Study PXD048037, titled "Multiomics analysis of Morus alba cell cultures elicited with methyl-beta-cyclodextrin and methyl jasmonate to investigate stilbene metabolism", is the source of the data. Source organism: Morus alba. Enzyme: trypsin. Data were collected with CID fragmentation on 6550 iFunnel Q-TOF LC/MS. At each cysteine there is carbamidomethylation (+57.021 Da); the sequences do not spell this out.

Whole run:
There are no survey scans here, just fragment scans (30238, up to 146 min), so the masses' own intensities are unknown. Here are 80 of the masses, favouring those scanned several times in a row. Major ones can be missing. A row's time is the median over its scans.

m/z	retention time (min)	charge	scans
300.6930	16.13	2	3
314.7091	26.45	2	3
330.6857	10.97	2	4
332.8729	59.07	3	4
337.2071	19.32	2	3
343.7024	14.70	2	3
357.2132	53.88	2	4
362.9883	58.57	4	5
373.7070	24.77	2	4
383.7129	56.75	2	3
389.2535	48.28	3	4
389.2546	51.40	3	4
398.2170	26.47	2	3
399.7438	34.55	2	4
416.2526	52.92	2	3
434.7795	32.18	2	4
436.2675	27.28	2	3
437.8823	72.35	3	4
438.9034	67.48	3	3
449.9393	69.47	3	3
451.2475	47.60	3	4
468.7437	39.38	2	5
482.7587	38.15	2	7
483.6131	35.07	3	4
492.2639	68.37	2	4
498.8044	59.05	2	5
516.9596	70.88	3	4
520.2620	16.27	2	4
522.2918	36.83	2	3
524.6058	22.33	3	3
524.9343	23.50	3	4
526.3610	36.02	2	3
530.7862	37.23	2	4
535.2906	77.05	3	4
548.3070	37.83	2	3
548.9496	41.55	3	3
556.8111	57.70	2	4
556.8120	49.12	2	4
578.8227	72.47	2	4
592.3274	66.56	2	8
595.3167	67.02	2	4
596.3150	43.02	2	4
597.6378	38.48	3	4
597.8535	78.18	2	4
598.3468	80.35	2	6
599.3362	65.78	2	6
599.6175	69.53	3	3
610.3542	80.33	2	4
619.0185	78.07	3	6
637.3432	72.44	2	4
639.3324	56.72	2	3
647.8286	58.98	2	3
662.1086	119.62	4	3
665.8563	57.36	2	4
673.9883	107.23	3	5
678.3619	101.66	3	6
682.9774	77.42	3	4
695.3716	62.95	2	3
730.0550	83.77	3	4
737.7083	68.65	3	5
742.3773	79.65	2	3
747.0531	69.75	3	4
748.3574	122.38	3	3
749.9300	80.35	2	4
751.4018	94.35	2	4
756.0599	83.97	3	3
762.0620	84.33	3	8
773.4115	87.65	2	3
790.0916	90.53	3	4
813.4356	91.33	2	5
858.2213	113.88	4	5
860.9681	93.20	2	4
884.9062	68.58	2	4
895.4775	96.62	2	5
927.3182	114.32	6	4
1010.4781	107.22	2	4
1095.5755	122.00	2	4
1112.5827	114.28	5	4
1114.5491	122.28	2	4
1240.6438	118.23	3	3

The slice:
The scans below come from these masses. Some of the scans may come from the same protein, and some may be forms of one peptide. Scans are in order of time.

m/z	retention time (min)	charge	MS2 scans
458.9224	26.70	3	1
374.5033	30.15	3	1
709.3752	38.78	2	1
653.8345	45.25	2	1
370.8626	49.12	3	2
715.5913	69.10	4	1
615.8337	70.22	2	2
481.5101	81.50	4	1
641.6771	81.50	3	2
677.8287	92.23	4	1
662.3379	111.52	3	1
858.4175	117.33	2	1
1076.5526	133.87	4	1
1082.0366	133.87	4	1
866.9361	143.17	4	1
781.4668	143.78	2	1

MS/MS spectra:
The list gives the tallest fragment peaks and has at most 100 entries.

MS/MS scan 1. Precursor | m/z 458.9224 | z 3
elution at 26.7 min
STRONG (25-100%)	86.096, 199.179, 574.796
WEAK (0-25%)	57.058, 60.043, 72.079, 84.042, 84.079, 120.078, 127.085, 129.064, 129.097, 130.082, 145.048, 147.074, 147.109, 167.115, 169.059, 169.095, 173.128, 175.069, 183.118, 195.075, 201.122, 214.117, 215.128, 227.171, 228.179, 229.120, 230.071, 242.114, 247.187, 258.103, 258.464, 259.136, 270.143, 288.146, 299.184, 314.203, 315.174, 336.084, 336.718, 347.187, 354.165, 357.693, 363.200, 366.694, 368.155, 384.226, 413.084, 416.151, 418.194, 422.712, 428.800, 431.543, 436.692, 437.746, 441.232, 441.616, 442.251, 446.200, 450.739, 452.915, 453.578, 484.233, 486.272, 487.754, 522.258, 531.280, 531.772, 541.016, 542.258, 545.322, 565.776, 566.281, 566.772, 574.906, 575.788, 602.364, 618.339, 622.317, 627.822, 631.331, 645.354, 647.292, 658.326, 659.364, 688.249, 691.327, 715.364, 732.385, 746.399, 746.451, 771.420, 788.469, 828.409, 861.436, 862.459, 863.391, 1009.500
Marked peaks: y1+ +K = 147.11; y3+ +EA = 347.19; y6+ +QKE = 732.39; y6++ = 366.69; y7+ +E = 861.44; y8++ +I = 487.75; y9++ +S = 531.28; y10++ +S = 574.80; y11++ +L = 631.33; b2+ +IL = 227.17; b3+ +S = 314.20; b7+ = 771.42; y2-NH3+ = 201.12; y6-NH3+ = 715.36; y6-H2O++ = 357.69; y7-NH3++ = 422.71; y9-H2O++ = 522.26; y10-H2O++ = 565.78; y10-NH3++ = 566.28; y11-H2O++ = 622.32; a2+ = 199.18; precursor-H2O+++ = 452.92; SS-CO internal = 147.07; SS internal = 175.07; S immonium = 60.04; K-NH3 immonium = 84.08; L/I immonium = 86.10
What it could be:
- ILSSIEQKEEAK [0.99]

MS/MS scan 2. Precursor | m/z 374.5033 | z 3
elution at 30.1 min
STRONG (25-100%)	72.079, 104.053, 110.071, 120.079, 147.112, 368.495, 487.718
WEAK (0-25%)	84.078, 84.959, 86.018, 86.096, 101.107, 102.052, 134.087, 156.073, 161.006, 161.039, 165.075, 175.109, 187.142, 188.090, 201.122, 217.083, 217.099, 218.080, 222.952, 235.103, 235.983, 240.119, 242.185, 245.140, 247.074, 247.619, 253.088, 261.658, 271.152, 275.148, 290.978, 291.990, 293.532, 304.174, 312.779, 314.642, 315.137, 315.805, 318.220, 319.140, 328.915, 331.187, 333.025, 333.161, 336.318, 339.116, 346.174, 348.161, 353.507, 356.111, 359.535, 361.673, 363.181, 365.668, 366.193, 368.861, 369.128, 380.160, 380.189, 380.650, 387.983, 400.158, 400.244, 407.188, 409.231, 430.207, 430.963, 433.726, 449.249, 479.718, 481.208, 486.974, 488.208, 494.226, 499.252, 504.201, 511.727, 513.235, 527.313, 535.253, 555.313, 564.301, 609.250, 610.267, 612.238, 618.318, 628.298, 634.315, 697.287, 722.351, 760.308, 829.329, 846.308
Marked peaks: y1+ +K = 147.11; y3+ +SE = 363.18; y4+ +M = 494.23; y4++ = 247.62; y5+ +D = 609.25; y6+ +I = 722.35; y6++ = 361.67; y7++ +H = 430.21; y8++ +D = 487.72; b3+ +FDH = 400.16; b5++ +ID = 314.64; b6++ +M = 380.16; b5-H2O+ = 610.27; a2+ = 235.10; precursor-H2O+++ = 368.50; SE internal = 217.08; DM internal = 247.07; L/I immonium = 86.10; K immonium = 101.11; M immonium = 104.05; H immonium = 110.07; F immonium = 120.08
What it could be:
- FDHIDMSEK [0.99]

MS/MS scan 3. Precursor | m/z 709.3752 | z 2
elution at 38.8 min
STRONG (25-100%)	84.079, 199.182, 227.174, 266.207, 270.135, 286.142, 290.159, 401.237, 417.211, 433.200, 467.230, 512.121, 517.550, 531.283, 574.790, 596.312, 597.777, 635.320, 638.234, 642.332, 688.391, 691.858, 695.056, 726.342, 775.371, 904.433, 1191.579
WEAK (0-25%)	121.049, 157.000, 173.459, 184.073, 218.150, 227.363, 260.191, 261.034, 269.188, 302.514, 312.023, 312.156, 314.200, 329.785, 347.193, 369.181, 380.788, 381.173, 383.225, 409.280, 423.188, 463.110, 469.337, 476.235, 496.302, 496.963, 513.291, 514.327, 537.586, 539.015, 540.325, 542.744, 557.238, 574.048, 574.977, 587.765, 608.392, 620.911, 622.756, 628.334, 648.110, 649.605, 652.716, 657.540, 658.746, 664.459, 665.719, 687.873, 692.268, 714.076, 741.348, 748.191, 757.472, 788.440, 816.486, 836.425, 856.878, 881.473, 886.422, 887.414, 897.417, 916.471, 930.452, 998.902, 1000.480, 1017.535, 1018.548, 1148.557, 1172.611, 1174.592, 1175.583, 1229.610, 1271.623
Against scan 1, this peptide measures about 42.99 Da heavier. Recurring here: that scan's b2+ and y3+. Moved by the same mass: that scan's y7+ to 904.43.
Marked peaks: y2+ +AK = 218.15; y3+ +E = 347.19; y4+ +E = 476.24; y7+ +EQK(+43.01) = 904.43; y8+ +I = 1017.54; y10+ +SS = 1191.58; b2+ +IL = 227.17; b4+ +SS = 401.24; b5+ +I = 514.33; b11+ = 1271.62; y7-H2O+ = 886.42; y7-NH3+ = 887.41; y8-NH3+ = 1000.48; b4-H2O+ = 383.23; a2+ = 199.18; K-NH3 immonium = 84.08
What it could be:
- ILSSIEQK(+43.01)EEAK [0.90]

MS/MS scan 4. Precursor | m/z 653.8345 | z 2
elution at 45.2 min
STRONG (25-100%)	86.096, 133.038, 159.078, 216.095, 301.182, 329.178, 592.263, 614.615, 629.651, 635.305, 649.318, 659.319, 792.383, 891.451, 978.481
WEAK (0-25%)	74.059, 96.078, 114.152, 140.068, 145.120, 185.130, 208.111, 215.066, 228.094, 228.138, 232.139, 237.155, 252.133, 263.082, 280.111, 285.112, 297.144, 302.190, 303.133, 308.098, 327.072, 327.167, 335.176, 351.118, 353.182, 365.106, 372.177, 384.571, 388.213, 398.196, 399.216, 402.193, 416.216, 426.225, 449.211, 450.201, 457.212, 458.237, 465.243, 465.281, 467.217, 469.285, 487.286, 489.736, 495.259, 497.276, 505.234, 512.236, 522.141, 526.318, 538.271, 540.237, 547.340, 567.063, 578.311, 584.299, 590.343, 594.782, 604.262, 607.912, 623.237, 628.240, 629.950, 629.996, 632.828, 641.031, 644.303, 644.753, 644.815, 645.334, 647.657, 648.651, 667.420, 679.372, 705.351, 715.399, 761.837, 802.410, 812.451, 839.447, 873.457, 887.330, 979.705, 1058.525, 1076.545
Marked peaks: y2+ +GR = 232.14; y5+ +GTD = 505.23; y6+ +S = 592.26; y7+ +L = 705.35; y7++ = 353.18; y8+ +S = 792.38; y9+ +V = 891.45; y10+ +S = 978.48; b2+ +TG = 159.08; b3+ +G = 216.10; b4+ +L = 329.18; b5+ +S = 416.22; b8+ +VSL = 715.40; y9-H2O+ = 873.46; b5-H2O+ = 398.20; b6-H2O+ = 497.28; b7-H2O+ = 584.30; a1+ = 74.06; precursor-H2O++ = 644.82; L/I immonium = 86.10
What it could be:
- TGGLSVSLSGTDGR [0.99]

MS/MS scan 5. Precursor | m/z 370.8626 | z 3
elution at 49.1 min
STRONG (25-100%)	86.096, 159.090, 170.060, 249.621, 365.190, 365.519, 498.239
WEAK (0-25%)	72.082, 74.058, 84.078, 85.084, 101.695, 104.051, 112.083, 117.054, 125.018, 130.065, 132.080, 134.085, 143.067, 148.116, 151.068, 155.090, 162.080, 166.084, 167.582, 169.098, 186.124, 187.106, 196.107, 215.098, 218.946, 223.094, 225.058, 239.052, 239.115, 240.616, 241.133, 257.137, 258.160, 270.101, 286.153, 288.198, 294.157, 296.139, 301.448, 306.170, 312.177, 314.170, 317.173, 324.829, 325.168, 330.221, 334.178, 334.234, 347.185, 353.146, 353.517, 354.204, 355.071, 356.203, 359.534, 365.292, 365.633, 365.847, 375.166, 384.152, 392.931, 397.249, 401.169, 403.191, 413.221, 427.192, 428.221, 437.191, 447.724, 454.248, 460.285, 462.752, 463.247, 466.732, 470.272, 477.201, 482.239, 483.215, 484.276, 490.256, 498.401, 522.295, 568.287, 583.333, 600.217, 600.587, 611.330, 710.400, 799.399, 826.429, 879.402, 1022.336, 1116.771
Marked peaks: y2+ +HR = 312.18; y4+ +AD = 498.24; y4++ = 249.62; y5+ +L = 611.33; y5++ = 306.17; y6+ +V = 710.40; y7++ +D = 413.22; y8++ +V = 462.75; b2+ +WV = 286.15; b7+ = 799.40; y4-H2O++ = 240.62; y6-NH3++ = 347.19; b4-H2O+ = 482.24; a2+ = 258.16; precursor-NH3+++ = 365.19; VDV internal = 314.17; V immonium = 72.08; L/I immonium = 86.10; W immonium = 159.09
What it could be:
- WVDVLADHR [0.99]

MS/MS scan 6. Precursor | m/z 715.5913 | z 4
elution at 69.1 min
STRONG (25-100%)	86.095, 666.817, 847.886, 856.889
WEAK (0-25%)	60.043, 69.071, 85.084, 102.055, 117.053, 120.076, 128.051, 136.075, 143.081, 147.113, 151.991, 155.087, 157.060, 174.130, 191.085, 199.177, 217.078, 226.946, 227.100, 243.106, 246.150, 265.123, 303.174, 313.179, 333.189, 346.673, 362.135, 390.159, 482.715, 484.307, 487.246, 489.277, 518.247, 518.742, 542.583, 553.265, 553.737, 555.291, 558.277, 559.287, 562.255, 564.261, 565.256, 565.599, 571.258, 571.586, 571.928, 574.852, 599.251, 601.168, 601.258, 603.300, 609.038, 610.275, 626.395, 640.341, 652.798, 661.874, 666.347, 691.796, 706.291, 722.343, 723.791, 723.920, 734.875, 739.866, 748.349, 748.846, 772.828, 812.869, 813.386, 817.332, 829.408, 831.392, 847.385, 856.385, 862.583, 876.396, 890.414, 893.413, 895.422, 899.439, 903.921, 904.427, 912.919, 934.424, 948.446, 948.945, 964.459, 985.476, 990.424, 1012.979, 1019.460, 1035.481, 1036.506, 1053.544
Marked peaks: y1+ +K = 147.11; y2+ +W = 333.19; y4+ +PE = 559.29; y5+ +Y = 722.34; y7+ +GN = 893.41; y8+ +A = 964.46; y9+ +A = 1035.48; y9++ = 518.25; b12++ = 610.28; b13++ +L = 666.82; b14++ +Y = 748.35; b15++ +E = 812.87; b16++ +S = 856.39; b16+++ = 571.26; b17++ +I = 912.92; b18++ +A = 948.45; b16-H2O++ = 847.39; b17-H2O++ = 903.92; AA internal = 143.08; PE internal = 227.10; AGN internal = 243.11; L/I immonium = 86.10; E immonium = 102.06; Y immonium = 136.08; b14++ iso1 = 748.85; b16-H2O++ iso1 = 847.89; b16++ iso1 = 856.89; b17-H2O++ iso1 = 904.43
What it could be:
- IGGTNHSHATQDLYESIAAGNYPEWK [0.90]

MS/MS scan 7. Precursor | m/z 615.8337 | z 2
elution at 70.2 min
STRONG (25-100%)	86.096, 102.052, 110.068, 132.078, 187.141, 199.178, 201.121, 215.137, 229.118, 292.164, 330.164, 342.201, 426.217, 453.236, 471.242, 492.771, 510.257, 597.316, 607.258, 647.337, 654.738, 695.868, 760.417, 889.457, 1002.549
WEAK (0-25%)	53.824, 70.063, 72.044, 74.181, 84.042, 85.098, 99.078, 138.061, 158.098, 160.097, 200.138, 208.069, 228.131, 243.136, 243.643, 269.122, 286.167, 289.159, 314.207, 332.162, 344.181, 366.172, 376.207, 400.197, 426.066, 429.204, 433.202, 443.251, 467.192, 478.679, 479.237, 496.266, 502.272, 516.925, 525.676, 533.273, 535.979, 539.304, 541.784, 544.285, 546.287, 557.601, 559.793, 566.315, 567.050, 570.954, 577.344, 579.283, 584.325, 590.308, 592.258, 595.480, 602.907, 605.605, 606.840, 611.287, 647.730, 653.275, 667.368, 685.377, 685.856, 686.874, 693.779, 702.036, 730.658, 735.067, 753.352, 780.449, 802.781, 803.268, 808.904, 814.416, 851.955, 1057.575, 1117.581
Marked peaks: y4+ = 546.29; y5+ +T = 647.34; y6+ +L = 760.42; y7+ +E = 889.46; y8+ +L = 1002.55; y9+ +D = 1117.58; b2+ +LD = 229.12; b3+ +L = 342.20; b4+ +E = 471.24; b5+ +L = 584.33; b6+ +T = 685.38; y3-H2O+ = 429.20; y8-H2O++ = 492.77; b4-H2O+ = 453.24; b5-H2O+ = 566.32; b6-H2O+ = 667.37; a2+ = 201.12; a3+ = 314.21; a4+ = 443.25; ELT internal = 344.18; L/I immonium = 86.10
What it could be:
- LDLELTVE(+14.02)ER [0.40]
- LDLELTVEE(+14.02)R [0.40]

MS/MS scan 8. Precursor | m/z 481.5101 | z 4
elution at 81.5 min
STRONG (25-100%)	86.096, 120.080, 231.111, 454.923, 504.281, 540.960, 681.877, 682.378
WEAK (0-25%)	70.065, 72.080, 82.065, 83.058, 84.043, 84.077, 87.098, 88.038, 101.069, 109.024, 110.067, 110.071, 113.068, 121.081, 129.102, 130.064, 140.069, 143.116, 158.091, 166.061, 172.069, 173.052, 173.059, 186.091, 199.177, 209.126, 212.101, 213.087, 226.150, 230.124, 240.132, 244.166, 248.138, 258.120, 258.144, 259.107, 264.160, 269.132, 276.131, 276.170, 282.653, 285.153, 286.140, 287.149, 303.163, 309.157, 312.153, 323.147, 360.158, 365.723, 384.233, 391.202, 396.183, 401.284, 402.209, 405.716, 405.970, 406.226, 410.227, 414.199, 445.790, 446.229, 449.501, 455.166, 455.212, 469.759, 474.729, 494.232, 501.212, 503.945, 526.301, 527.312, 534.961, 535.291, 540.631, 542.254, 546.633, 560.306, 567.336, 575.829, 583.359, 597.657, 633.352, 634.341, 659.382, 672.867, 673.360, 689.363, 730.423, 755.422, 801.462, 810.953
Marked peaks: y2+ +PK = 244.17; y5+ +KPN = 583.36; y6+ +F = 730.42; y6++ = 365.72; y7+ +A = 801.46; y8++ +H = 469.76; y9++ +I = 526.30; y10++ +V = 575.83; y10+++ = 384.23; y11++ +D = 633.35; y12++ +P = 681.88; y12+++ = 454.92; y13++ +F = 755.42; y13+++ = 503.95; y14+++ +Q = 546.63; y14++++ = 410.23; b2+ +DG = 173.05; b3+ +I = 286.14; b4+ +Q = 414.20; y1-H2O+ = 129.10; y10-NH3++ = 567.34; y12-H2O++ = 672.87; y12-NH3++ = 673.36; b4-H2O+ = 396.18; a1+ = 88.04; a3+ = 258.14; PN internal = 212.10; PD internal = 213.09; FK internal = 276.17; PNP internal = 309.16; PDV internal = 312.15; FPD internal = 360.16; P immonium = 70.07; V immonium = 72.08; Q-NH3 immonium = 84.04; L/I immonium = 86.10; Q immonium = 101.07; H immonium = 110.07; F immonium = 120.08; L/I immonium iso1 = 87.10; y13+++ iso1 = 504.28; y12++ iso1 = 682.38
What it could be:
- DGIQFPDVIHAFKPNPK [0.99]

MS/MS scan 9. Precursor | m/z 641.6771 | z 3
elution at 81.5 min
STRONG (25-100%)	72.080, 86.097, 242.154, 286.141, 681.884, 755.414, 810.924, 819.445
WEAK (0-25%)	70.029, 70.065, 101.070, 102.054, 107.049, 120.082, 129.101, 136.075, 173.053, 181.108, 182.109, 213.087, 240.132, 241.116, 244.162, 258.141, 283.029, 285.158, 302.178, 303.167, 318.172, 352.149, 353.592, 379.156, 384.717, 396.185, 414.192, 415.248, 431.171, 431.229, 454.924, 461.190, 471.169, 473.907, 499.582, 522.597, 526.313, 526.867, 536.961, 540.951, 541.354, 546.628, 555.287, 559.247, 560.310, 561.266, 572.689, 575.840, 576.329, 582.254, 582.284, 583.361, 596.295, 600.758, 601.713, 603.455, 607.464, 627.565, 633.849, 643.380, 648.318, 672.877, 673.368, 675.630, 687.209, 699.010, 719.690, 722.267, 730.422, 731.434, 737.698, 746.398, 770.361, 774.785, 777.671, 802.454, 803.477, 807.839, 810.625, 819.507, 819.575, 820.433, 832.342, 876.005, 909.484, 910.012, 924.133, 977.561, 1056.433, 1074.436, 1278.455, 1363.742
The same neutral mass as scan 8, at another charge and at about the same time. Recurring here: scan 8's y2+, y5+, y6+, y9++, y10++, y12++, y13++ and y14+++.
Marked peaks: y2+ +PK = 244.16; y5+ +KPN = 583.36; y6+ +F = 730.42; y9++ +IHA = 526.31; y10++ +V = 575.84; y12++ +PD = 681.88; y13++ +F = 755.41; y14++ +Q = 819.45; y14+++ = 546.63; b2+ +DG = 173.05; b3+ +I = 286.14; b4+ +Q = 414.19; b5+ +F = 561.27; y1-H2O+ = 129.10; y12-H2O++ = 672.88; y12-NH3++ = 673.37; y13-H2O++ = 746.40; y14-NH3++ = 810.92; b4-H2O+ = 396.19; a3+ = 258.14; PD internal = 213.09; P immonium = 70.07; V immonium = 72.08; L/I immonium = 86.10; Q immonium = 101.07; F immonium = 120.08
What it could be:
- DGIQFPDVIHAFKPNPK [0.99]

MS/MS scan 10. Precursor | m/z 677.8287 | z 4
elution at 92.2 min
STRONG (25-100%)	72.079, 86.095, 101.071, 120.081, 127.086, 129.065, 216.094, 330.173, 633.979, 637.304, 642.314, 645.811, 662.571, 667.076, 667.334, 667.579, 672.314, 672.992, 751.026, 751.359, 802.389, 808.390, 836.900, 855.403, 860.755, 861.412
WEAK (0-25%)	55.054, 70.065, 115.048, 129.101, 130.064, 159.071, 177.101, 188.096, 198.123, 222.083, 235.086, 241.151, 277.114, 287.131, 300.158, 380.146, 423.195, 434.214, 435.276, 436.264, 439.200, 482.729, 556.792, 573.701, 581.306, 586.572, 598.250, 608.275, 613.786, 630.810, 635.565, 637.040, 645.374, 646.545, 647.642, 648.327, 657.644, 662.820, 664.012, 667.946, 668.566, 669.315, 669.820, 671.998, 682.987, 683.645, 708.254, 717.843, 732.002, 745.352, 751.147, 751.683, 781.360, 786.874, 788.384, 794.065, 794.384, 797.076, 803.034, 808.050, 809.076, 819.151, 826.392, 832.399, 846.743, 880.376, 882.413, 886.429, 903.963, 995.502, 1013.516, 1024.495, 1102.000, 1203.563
Marked peaks: y3+ +FLR = 435.28; y6+ +CAD = 781.36; y7+ +T = 882.41; y8+ +L = 995.50; y16+++ = 633.98; y17+++ +F = 682.99; y18+++ +F = 732.00; y19+++ +G = 751.03; y20+++ +K(+43.01) = 808.05; y22+++ +SA = 860.76; y22++++ = 645.81; b2+ +GA = 129.07; b3+ +S = 216.09; b4+ +A = 287.13; b14++ = 745.35; a2+ = 101.07; SAK(+43.01) internal = 330.17; V immonium = 72.08; L/I immonium = 86.10; F immonium = 120.08; y19+++ iso1 = 751.36; y20+++ iso1 = 808.39
What it could be:
- GASAK(+43.01)GFFEVTHDVSHLTCADFLR [0.35]

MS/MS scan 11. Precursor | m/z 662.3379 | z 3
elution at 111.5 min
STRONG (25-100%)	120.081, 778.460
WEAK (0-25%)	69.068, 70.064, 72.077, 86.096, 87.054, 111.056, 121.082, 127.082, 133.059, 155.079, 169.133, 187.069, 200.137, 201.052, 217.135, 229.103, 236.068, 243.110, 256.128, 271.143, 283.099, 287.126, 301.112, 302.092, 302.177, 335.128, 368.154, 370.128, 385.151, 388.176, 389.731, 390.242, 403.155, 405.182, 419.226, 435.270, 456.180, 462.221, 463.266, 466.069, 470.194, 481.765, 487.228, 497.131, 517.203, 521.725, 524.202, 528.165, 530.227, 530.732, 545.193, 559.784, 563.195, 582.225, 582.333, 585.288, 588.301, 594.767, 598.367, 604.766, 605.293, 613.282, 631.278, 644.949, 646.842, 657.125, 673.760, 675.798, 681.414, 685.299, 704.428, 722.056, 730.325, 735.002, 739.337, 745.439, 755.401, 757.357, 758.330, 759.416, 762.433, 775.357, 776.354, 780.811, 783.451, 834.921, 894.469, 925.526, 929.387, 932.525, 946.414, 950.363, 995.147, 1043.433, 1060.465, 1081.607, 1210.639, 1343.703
Marked peaks: y3+ +FIR = 435.27; y4+ +F = 582.33; y5+ +V = 681.41; y6+ +P = 778.46; y6++ = 389.73; y7+ +F = 925.53; y7++ = 463.27; y10+ +GNN = 1210.64; b2+ +EG = 187.07; b3+ +N = 301.11; b7+ = 775.36; b9+ +GN = 946.41; b10+ +N = 1060.47; y11-NH3++ = 646.84; b3-H2O+ = 283.10; b5-H2O+ = 545.19; b7-H2O+ = 757.36; b7-NH3+ = 758.33; b9-NH3+ = 929.39; b10-NH3+ = 1043.43; P immonium = 70.06; L/I immonium = 86.10; N immonium = 87.05; F immonium = 120.08; F immonium iso1 = 121.08
What it could be:
- EGNFDIVGNNFPVFFIR [0.65]
- EGNFDLVGNNFPVFFIR [0.30]

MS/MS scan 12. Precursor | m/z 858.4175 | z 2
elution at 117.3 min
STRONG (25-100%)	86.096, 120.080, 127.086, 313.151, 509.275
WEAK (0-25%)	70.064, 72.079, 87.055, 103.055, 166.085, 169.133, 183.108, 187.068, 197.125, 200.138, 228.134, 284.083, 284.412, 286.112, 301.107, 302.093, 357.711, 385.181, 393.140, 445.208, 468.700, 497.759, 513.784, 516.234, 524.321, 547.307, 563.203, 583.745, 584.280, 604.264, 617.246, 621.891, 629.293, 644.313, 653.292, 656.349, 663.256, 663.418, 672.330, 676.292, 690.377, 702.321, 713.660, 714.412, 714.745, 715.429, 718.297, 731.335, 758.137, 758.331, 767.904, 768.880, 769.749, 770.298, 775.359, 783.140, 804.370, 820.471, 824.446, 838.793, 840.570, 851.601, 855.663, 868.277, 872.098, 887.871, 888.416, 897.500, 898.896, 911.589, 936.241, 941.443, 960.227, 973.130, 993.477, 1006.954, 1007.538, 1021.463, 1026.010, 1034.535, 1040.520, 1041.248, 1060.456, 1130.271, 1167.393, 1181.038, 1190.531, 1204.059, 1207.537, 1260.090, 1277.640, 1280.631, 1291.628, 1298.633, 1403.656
Marked peaks: y1+ +F = 166.09; y2+ +F = 313.15; y4+ +PV = 509.28; y5+ +F = 656.35; y8+ +GNN = 941.44; y9+ +V = 1040.52; b2+ +EG = 187.07; b5+ +NFD = 563.20; b6+ +I = 676.29; b7+ +V = 775.36; b10+ +GNN = 1060.46; b11+ +F = 1207.54; b13+ +PV = 1403.66; b3-NH3+ = 284.08; b7-NH3+ = 758.33; b11-NH3+ = 1190.53; GNN internal = 286.11; VGNN internal = 385.18; P immonium = 70.06; V immonium = 72.08; L/I immonium = 86.10; N immonium = 87.06; F immonium = 120.08
What it could be:
- EGNFDIVGNNFPVFF [0.70]
- EGNFDLVGNNFPVFF [0.20]

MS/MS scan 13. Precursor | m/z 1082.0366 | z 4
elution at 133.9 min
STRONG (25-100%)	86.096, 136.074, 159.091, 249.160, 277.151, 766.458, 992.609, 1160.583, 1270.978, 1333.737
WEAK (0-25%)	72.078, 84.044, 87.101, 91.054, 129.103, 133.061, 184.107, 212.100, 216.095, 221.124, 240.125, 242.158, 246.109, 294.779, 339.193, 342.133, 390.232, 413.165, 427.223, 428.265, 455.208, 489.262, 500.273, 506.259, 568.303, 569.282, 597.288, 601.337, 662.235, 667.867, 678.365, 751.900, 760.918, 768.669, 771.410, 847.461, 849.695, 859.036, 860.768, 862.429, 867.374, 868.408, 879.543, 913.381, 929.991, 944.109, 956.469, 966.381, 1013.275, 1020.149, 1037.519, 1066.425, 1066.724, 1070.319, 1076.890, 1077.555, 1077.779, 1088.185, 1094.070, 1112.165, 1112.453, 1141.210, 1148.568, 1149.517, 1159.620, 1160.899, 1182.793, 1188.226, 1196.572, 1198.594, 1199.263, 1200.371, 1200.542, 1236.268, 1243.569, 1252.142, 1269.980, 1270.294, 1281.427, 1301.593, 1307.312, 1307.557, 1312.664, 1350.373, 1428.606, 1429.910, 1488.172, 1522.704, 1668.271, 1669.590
Marked peaks: y4+ = 428.27; y7+ +PLQ = 766.46; y8+ +I = 879.54; y9+ +L = 992.61; y12++ +PE(+21.98)D = 678.37; y13++ +W = 771.41; y31+++ = 1198.59; y32+++ +L = 1236.27; y33+++ +T = 1269.98; y34+++ +Q = 1312.66; b2+ +LY = 277.15; b3+ +I = 390.23; b7+ = 847.46; b16++ = 956.47; b5-H2O+ = 601.34; a2+ = 249.16; precursor-H2O++++ = 1077.56; precursor-NH3++++ = 1077.78; PADE internal = 413.17; TLDP internal = 427.22; YIQT internal = 506.26; V immonium = 72.08; E-H2O immonium = 84.04; L/I immonium = 86.10; Y immonium = 136.07; W immonium = 159.09
What it could be:
- LYIQTLDPADEDKFDFDILDTTTIWPEDLIPLQPVGR + a sodium ion in place of a proton (+21.982 Da) (site open) [0.40]

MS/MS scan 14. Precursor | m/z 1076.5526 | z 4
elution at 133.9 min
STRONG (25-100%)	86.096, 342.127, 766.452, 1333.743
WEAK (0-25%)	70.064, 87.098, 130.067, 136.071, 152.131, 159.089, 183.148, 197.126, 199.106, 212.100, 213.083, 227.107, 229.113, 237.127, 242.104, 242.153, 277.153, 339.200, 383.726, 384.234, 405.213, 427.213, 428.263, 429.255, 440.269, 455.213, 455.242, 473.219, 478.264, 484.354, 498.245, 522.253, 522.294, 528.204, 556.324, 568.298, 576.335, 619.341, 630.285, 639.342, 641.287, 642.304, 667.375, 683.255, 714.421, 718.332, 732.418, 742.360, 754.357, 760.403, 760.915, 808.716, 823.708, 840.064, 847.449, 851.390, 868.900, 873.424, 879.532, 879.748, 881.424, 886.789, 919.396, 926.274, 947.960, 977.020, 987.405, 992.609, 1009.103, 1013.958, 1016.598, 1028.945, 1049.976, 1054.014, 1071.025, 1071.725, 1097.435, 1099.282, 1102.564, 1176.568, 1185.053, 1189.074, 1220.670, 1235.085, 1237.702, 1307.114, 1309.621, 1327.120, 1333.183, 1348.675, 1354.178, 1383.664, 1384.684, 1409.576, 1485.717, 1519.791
Marked peaks: y4+ = 428.26; y5+ +Q = 556.32; y7+ +PL = 766.45; y7++ = 383.73; y8+ +I = 879.53; y8++ = 440.27; y9+ +L = 992.61; y12+ +PED = 1333.74; y12++ = 667.38; y13+ +W = 1519.79; y13++ = 760.40; b2+ +LY = 277.15; b5+ +IQT = 619.34; b6+ +L = 732.42; b7+ +D = 847.45; b17++ = 1013.96; b21++ = 1235.09; b25++ = 1485.72; b6-H2O+ = 714.42; b23-H2O++ = 1327.12; b24-H2O++ = 1383.66; PV internal = 197.13; PLQ internal = 339.20; PED internal = 342.13; YIQ internal = 405.21; TLDP internal = 427.21; PEDL internal = 455.21; WPED internal = 528.20; P immonium = 70.06; L/I immonium = 86.10; W immonium = 159.09; L/I immonium iso1 = 87.10
What it could be:
- LYIQTLDPADEDKFDFDILDTTTIWPEDLIPLQPVGR [0.90]

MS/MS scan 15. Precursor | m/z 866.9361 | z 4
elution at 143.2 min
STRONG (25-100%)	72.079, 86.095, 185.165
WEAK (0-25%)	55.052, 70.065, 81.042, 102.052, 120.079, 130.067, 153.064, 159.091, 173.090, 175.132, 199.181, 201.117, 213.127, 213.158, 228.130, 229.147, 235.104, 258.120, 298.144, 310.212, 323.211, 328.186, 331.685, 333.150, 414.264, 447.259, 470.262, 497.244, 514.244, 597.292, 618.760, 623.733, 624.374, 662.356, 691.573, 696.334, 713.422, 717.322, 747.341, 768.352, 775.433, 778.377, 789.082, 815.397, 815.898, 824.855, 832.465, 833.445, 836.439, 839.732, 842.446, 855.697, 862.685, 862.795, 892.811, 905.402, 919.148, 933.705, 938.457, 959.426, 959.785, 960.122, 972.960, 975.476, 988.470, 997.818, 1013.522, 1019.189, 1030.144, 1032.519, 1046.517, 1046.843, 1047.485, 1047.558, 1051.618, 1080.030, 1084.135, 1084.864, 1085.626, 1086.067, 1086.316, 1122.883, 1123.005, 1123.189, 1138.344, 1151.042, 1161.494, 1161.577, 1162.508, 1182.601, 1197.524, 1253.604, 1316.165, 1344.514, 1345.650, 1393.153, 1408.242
Marked peaks: y5+ = 662.36; y5++ = 331.69; y6+ +I = 775.43; y7+ +G = 832.47; y10+ +DDV = 1161.58; y18++ = 1086.07; y21++ +PE(+21.98)S = 1253.60; y24+++ +SFH = 959.79; y26+++ +FL = 1046.52; y27+++ +D = 1084.86; b2+ +VL = 213.16; b3+ +D = 328.19; b23++ = 1345.65; b24-H2O++ = 1393.15; a2+ = 185.17; precursor-NH3++++ = 862.69; P immonium = 70.07; V immonium = 72.08; L/I immonium = 86.10; F immonium = 120.08; W immonium = 159.09; y24+++ iso1 = 960.12; y26+++ iso1 = 1046.84
What it could be:
- VLDFLSFHPESMLTFAWLFDDVGIPINYR, carrying a sodium ion in place of a proton (+21.982 Da) at an undetermined site [0.40]

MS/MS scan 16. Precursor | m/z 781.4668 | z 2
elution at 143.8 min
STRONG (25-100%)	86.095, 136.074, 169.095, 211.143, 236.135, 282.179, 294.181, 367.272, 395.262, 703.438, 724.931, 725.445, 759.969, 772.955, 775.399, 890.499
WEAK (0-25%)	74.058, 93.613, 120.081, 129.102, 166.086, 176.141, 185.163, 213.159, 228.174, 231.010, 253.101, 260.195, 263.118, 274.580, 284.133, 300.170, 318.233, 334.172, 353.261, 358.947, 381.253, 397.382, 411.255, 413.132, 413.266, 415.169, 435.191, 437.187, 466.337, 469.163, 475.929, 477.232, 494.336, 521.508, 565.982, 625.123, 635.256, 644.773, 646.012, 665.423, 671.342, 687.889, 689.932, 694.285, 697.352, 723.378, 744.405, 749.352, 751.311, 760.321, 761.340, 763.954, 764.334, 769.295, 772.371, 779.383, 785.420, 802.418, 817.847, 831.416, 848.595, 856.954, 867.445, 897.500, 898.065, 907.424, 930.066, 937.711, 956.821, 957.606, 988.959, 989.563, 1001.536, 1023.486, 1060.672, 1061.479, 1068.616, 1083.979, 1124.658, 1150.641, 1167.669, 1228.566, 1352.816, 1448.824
Marked peaks: y2+ +FK = 294.18; y5+ +TEF = 671.34; y7+ +IL = 897.50; y8+ +K(+43.01) = 1068.62; y9+ +V = 1167.67; y12+ +PAI = 1448.82; y12++ = 724.93; b2+ +IP = 211.14; b3+ +A = 282.18; b4+ +I = 395.26; b5+ +V = 494.34; b6+ +K(+43.01) = 665.42; y1-H2O+ = 129.10; y9-NH3+ = 1150.64; b7-NH3++ = 381.25; a5+ = 466.34; precursor-NH3++ = 772.96; T immonium = 74.06; L/I immonium = 86.10; F immonium = 120.08
What it could be:
- IPAIVK(+43.01)ILTEFFK [0.90]

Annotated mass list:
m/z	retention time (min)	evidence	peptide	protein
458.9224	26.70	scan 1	ILSSIEQKEEAK	14-3-3-like protein D (W9RKB8)
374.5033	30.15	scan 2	FDHIDMSEK	Heat shock 70 kDa protein 15 (W9R6E1)
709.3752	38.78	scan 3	ILSSIEQK(+43.01)EEAK	14-3-3-like protein D (W9RKB8)
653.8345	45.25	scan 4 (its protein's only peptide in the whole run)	TGGLSVSLSGTDGR	AT-hook motif nuclear-localized protein (W9QWR8) (rests on one peptide)
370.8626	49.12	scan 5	WVDVLADHR	Catalase (A0A6G8IRL7)
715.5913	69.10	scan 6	IGGTNHSHATQDLYESIAAGNYPEWK	Catalase (A0A6G8IRL7)
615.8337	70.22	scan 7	LDLELTVE(+14.02)ER (only a guess)	14-3-3-like protein D (W9RKB8), if the peptide is right
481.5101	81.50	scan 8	DGIQFPDVIHAFKPNPK	Catalase (A0A6G8IRL7)
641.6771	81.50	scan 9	DGIQFPDVIHAFKPNPK	Catalase (A0A6G8IRL7)
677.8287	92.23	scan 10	GASAK(+43.01)GFFEVTHDVSHLTCADFLR (only a guess)	Catalase (A0A6G8IRL7), if the peptide is right
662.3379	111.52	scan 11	EGNFDIVGNNFPVFFIR (I or L uncertain)	Catalase (A0A6G8IRL7)
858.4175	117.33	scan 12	EGNFDIVGNNFPVFF (I or L uncertain)	Catalase (A0A6G8IRL7)
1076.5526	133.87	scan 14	LYIQTLDPADEDKFDFDILDTTTIWPEDLIPLQPVGR	Catalase (A0A6G8IRL7)
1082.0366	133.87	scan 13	LYIQTLDPADEDKFDFDILDTTTIWPEDLIPLQPVGR with a sodium ion in place of a proton (+21.982 Da); the site is not settled (only a guess)	Catalase (A0A6G8IRL7), if the peptide is right
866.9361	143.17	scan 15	VLDFLSFHPESMLTFAWLFDDVGIPINYR plus a sodium ion in place of a proton (+21.982 Da), site not determined (only a guess)	Catalase (A0A6G8IRL7), if the peptide is right
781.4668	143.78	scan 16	IPAIVK(+43.01)ILTEFFK	Heat shock 70 kDa protein 15 (W9R6E1)

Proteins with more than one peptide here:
- Scans 2 and 16: 2 peptides of Heat shock 70 kDa protein 15 (L484_026175, W9R6E1, Morus notabilis). These scans cover residues 344-356 and 726-734 of its 860 residues.
- Scans 5, 6, 8, 9, 11, 12 and 14: 6 peptides of Catalase (A0A6G8IRL7, Morus alba). These scans cover residues 130-163, 243-305 and 450-458 of its 492 residues. Scans 10, 13 and 15 may belong here too.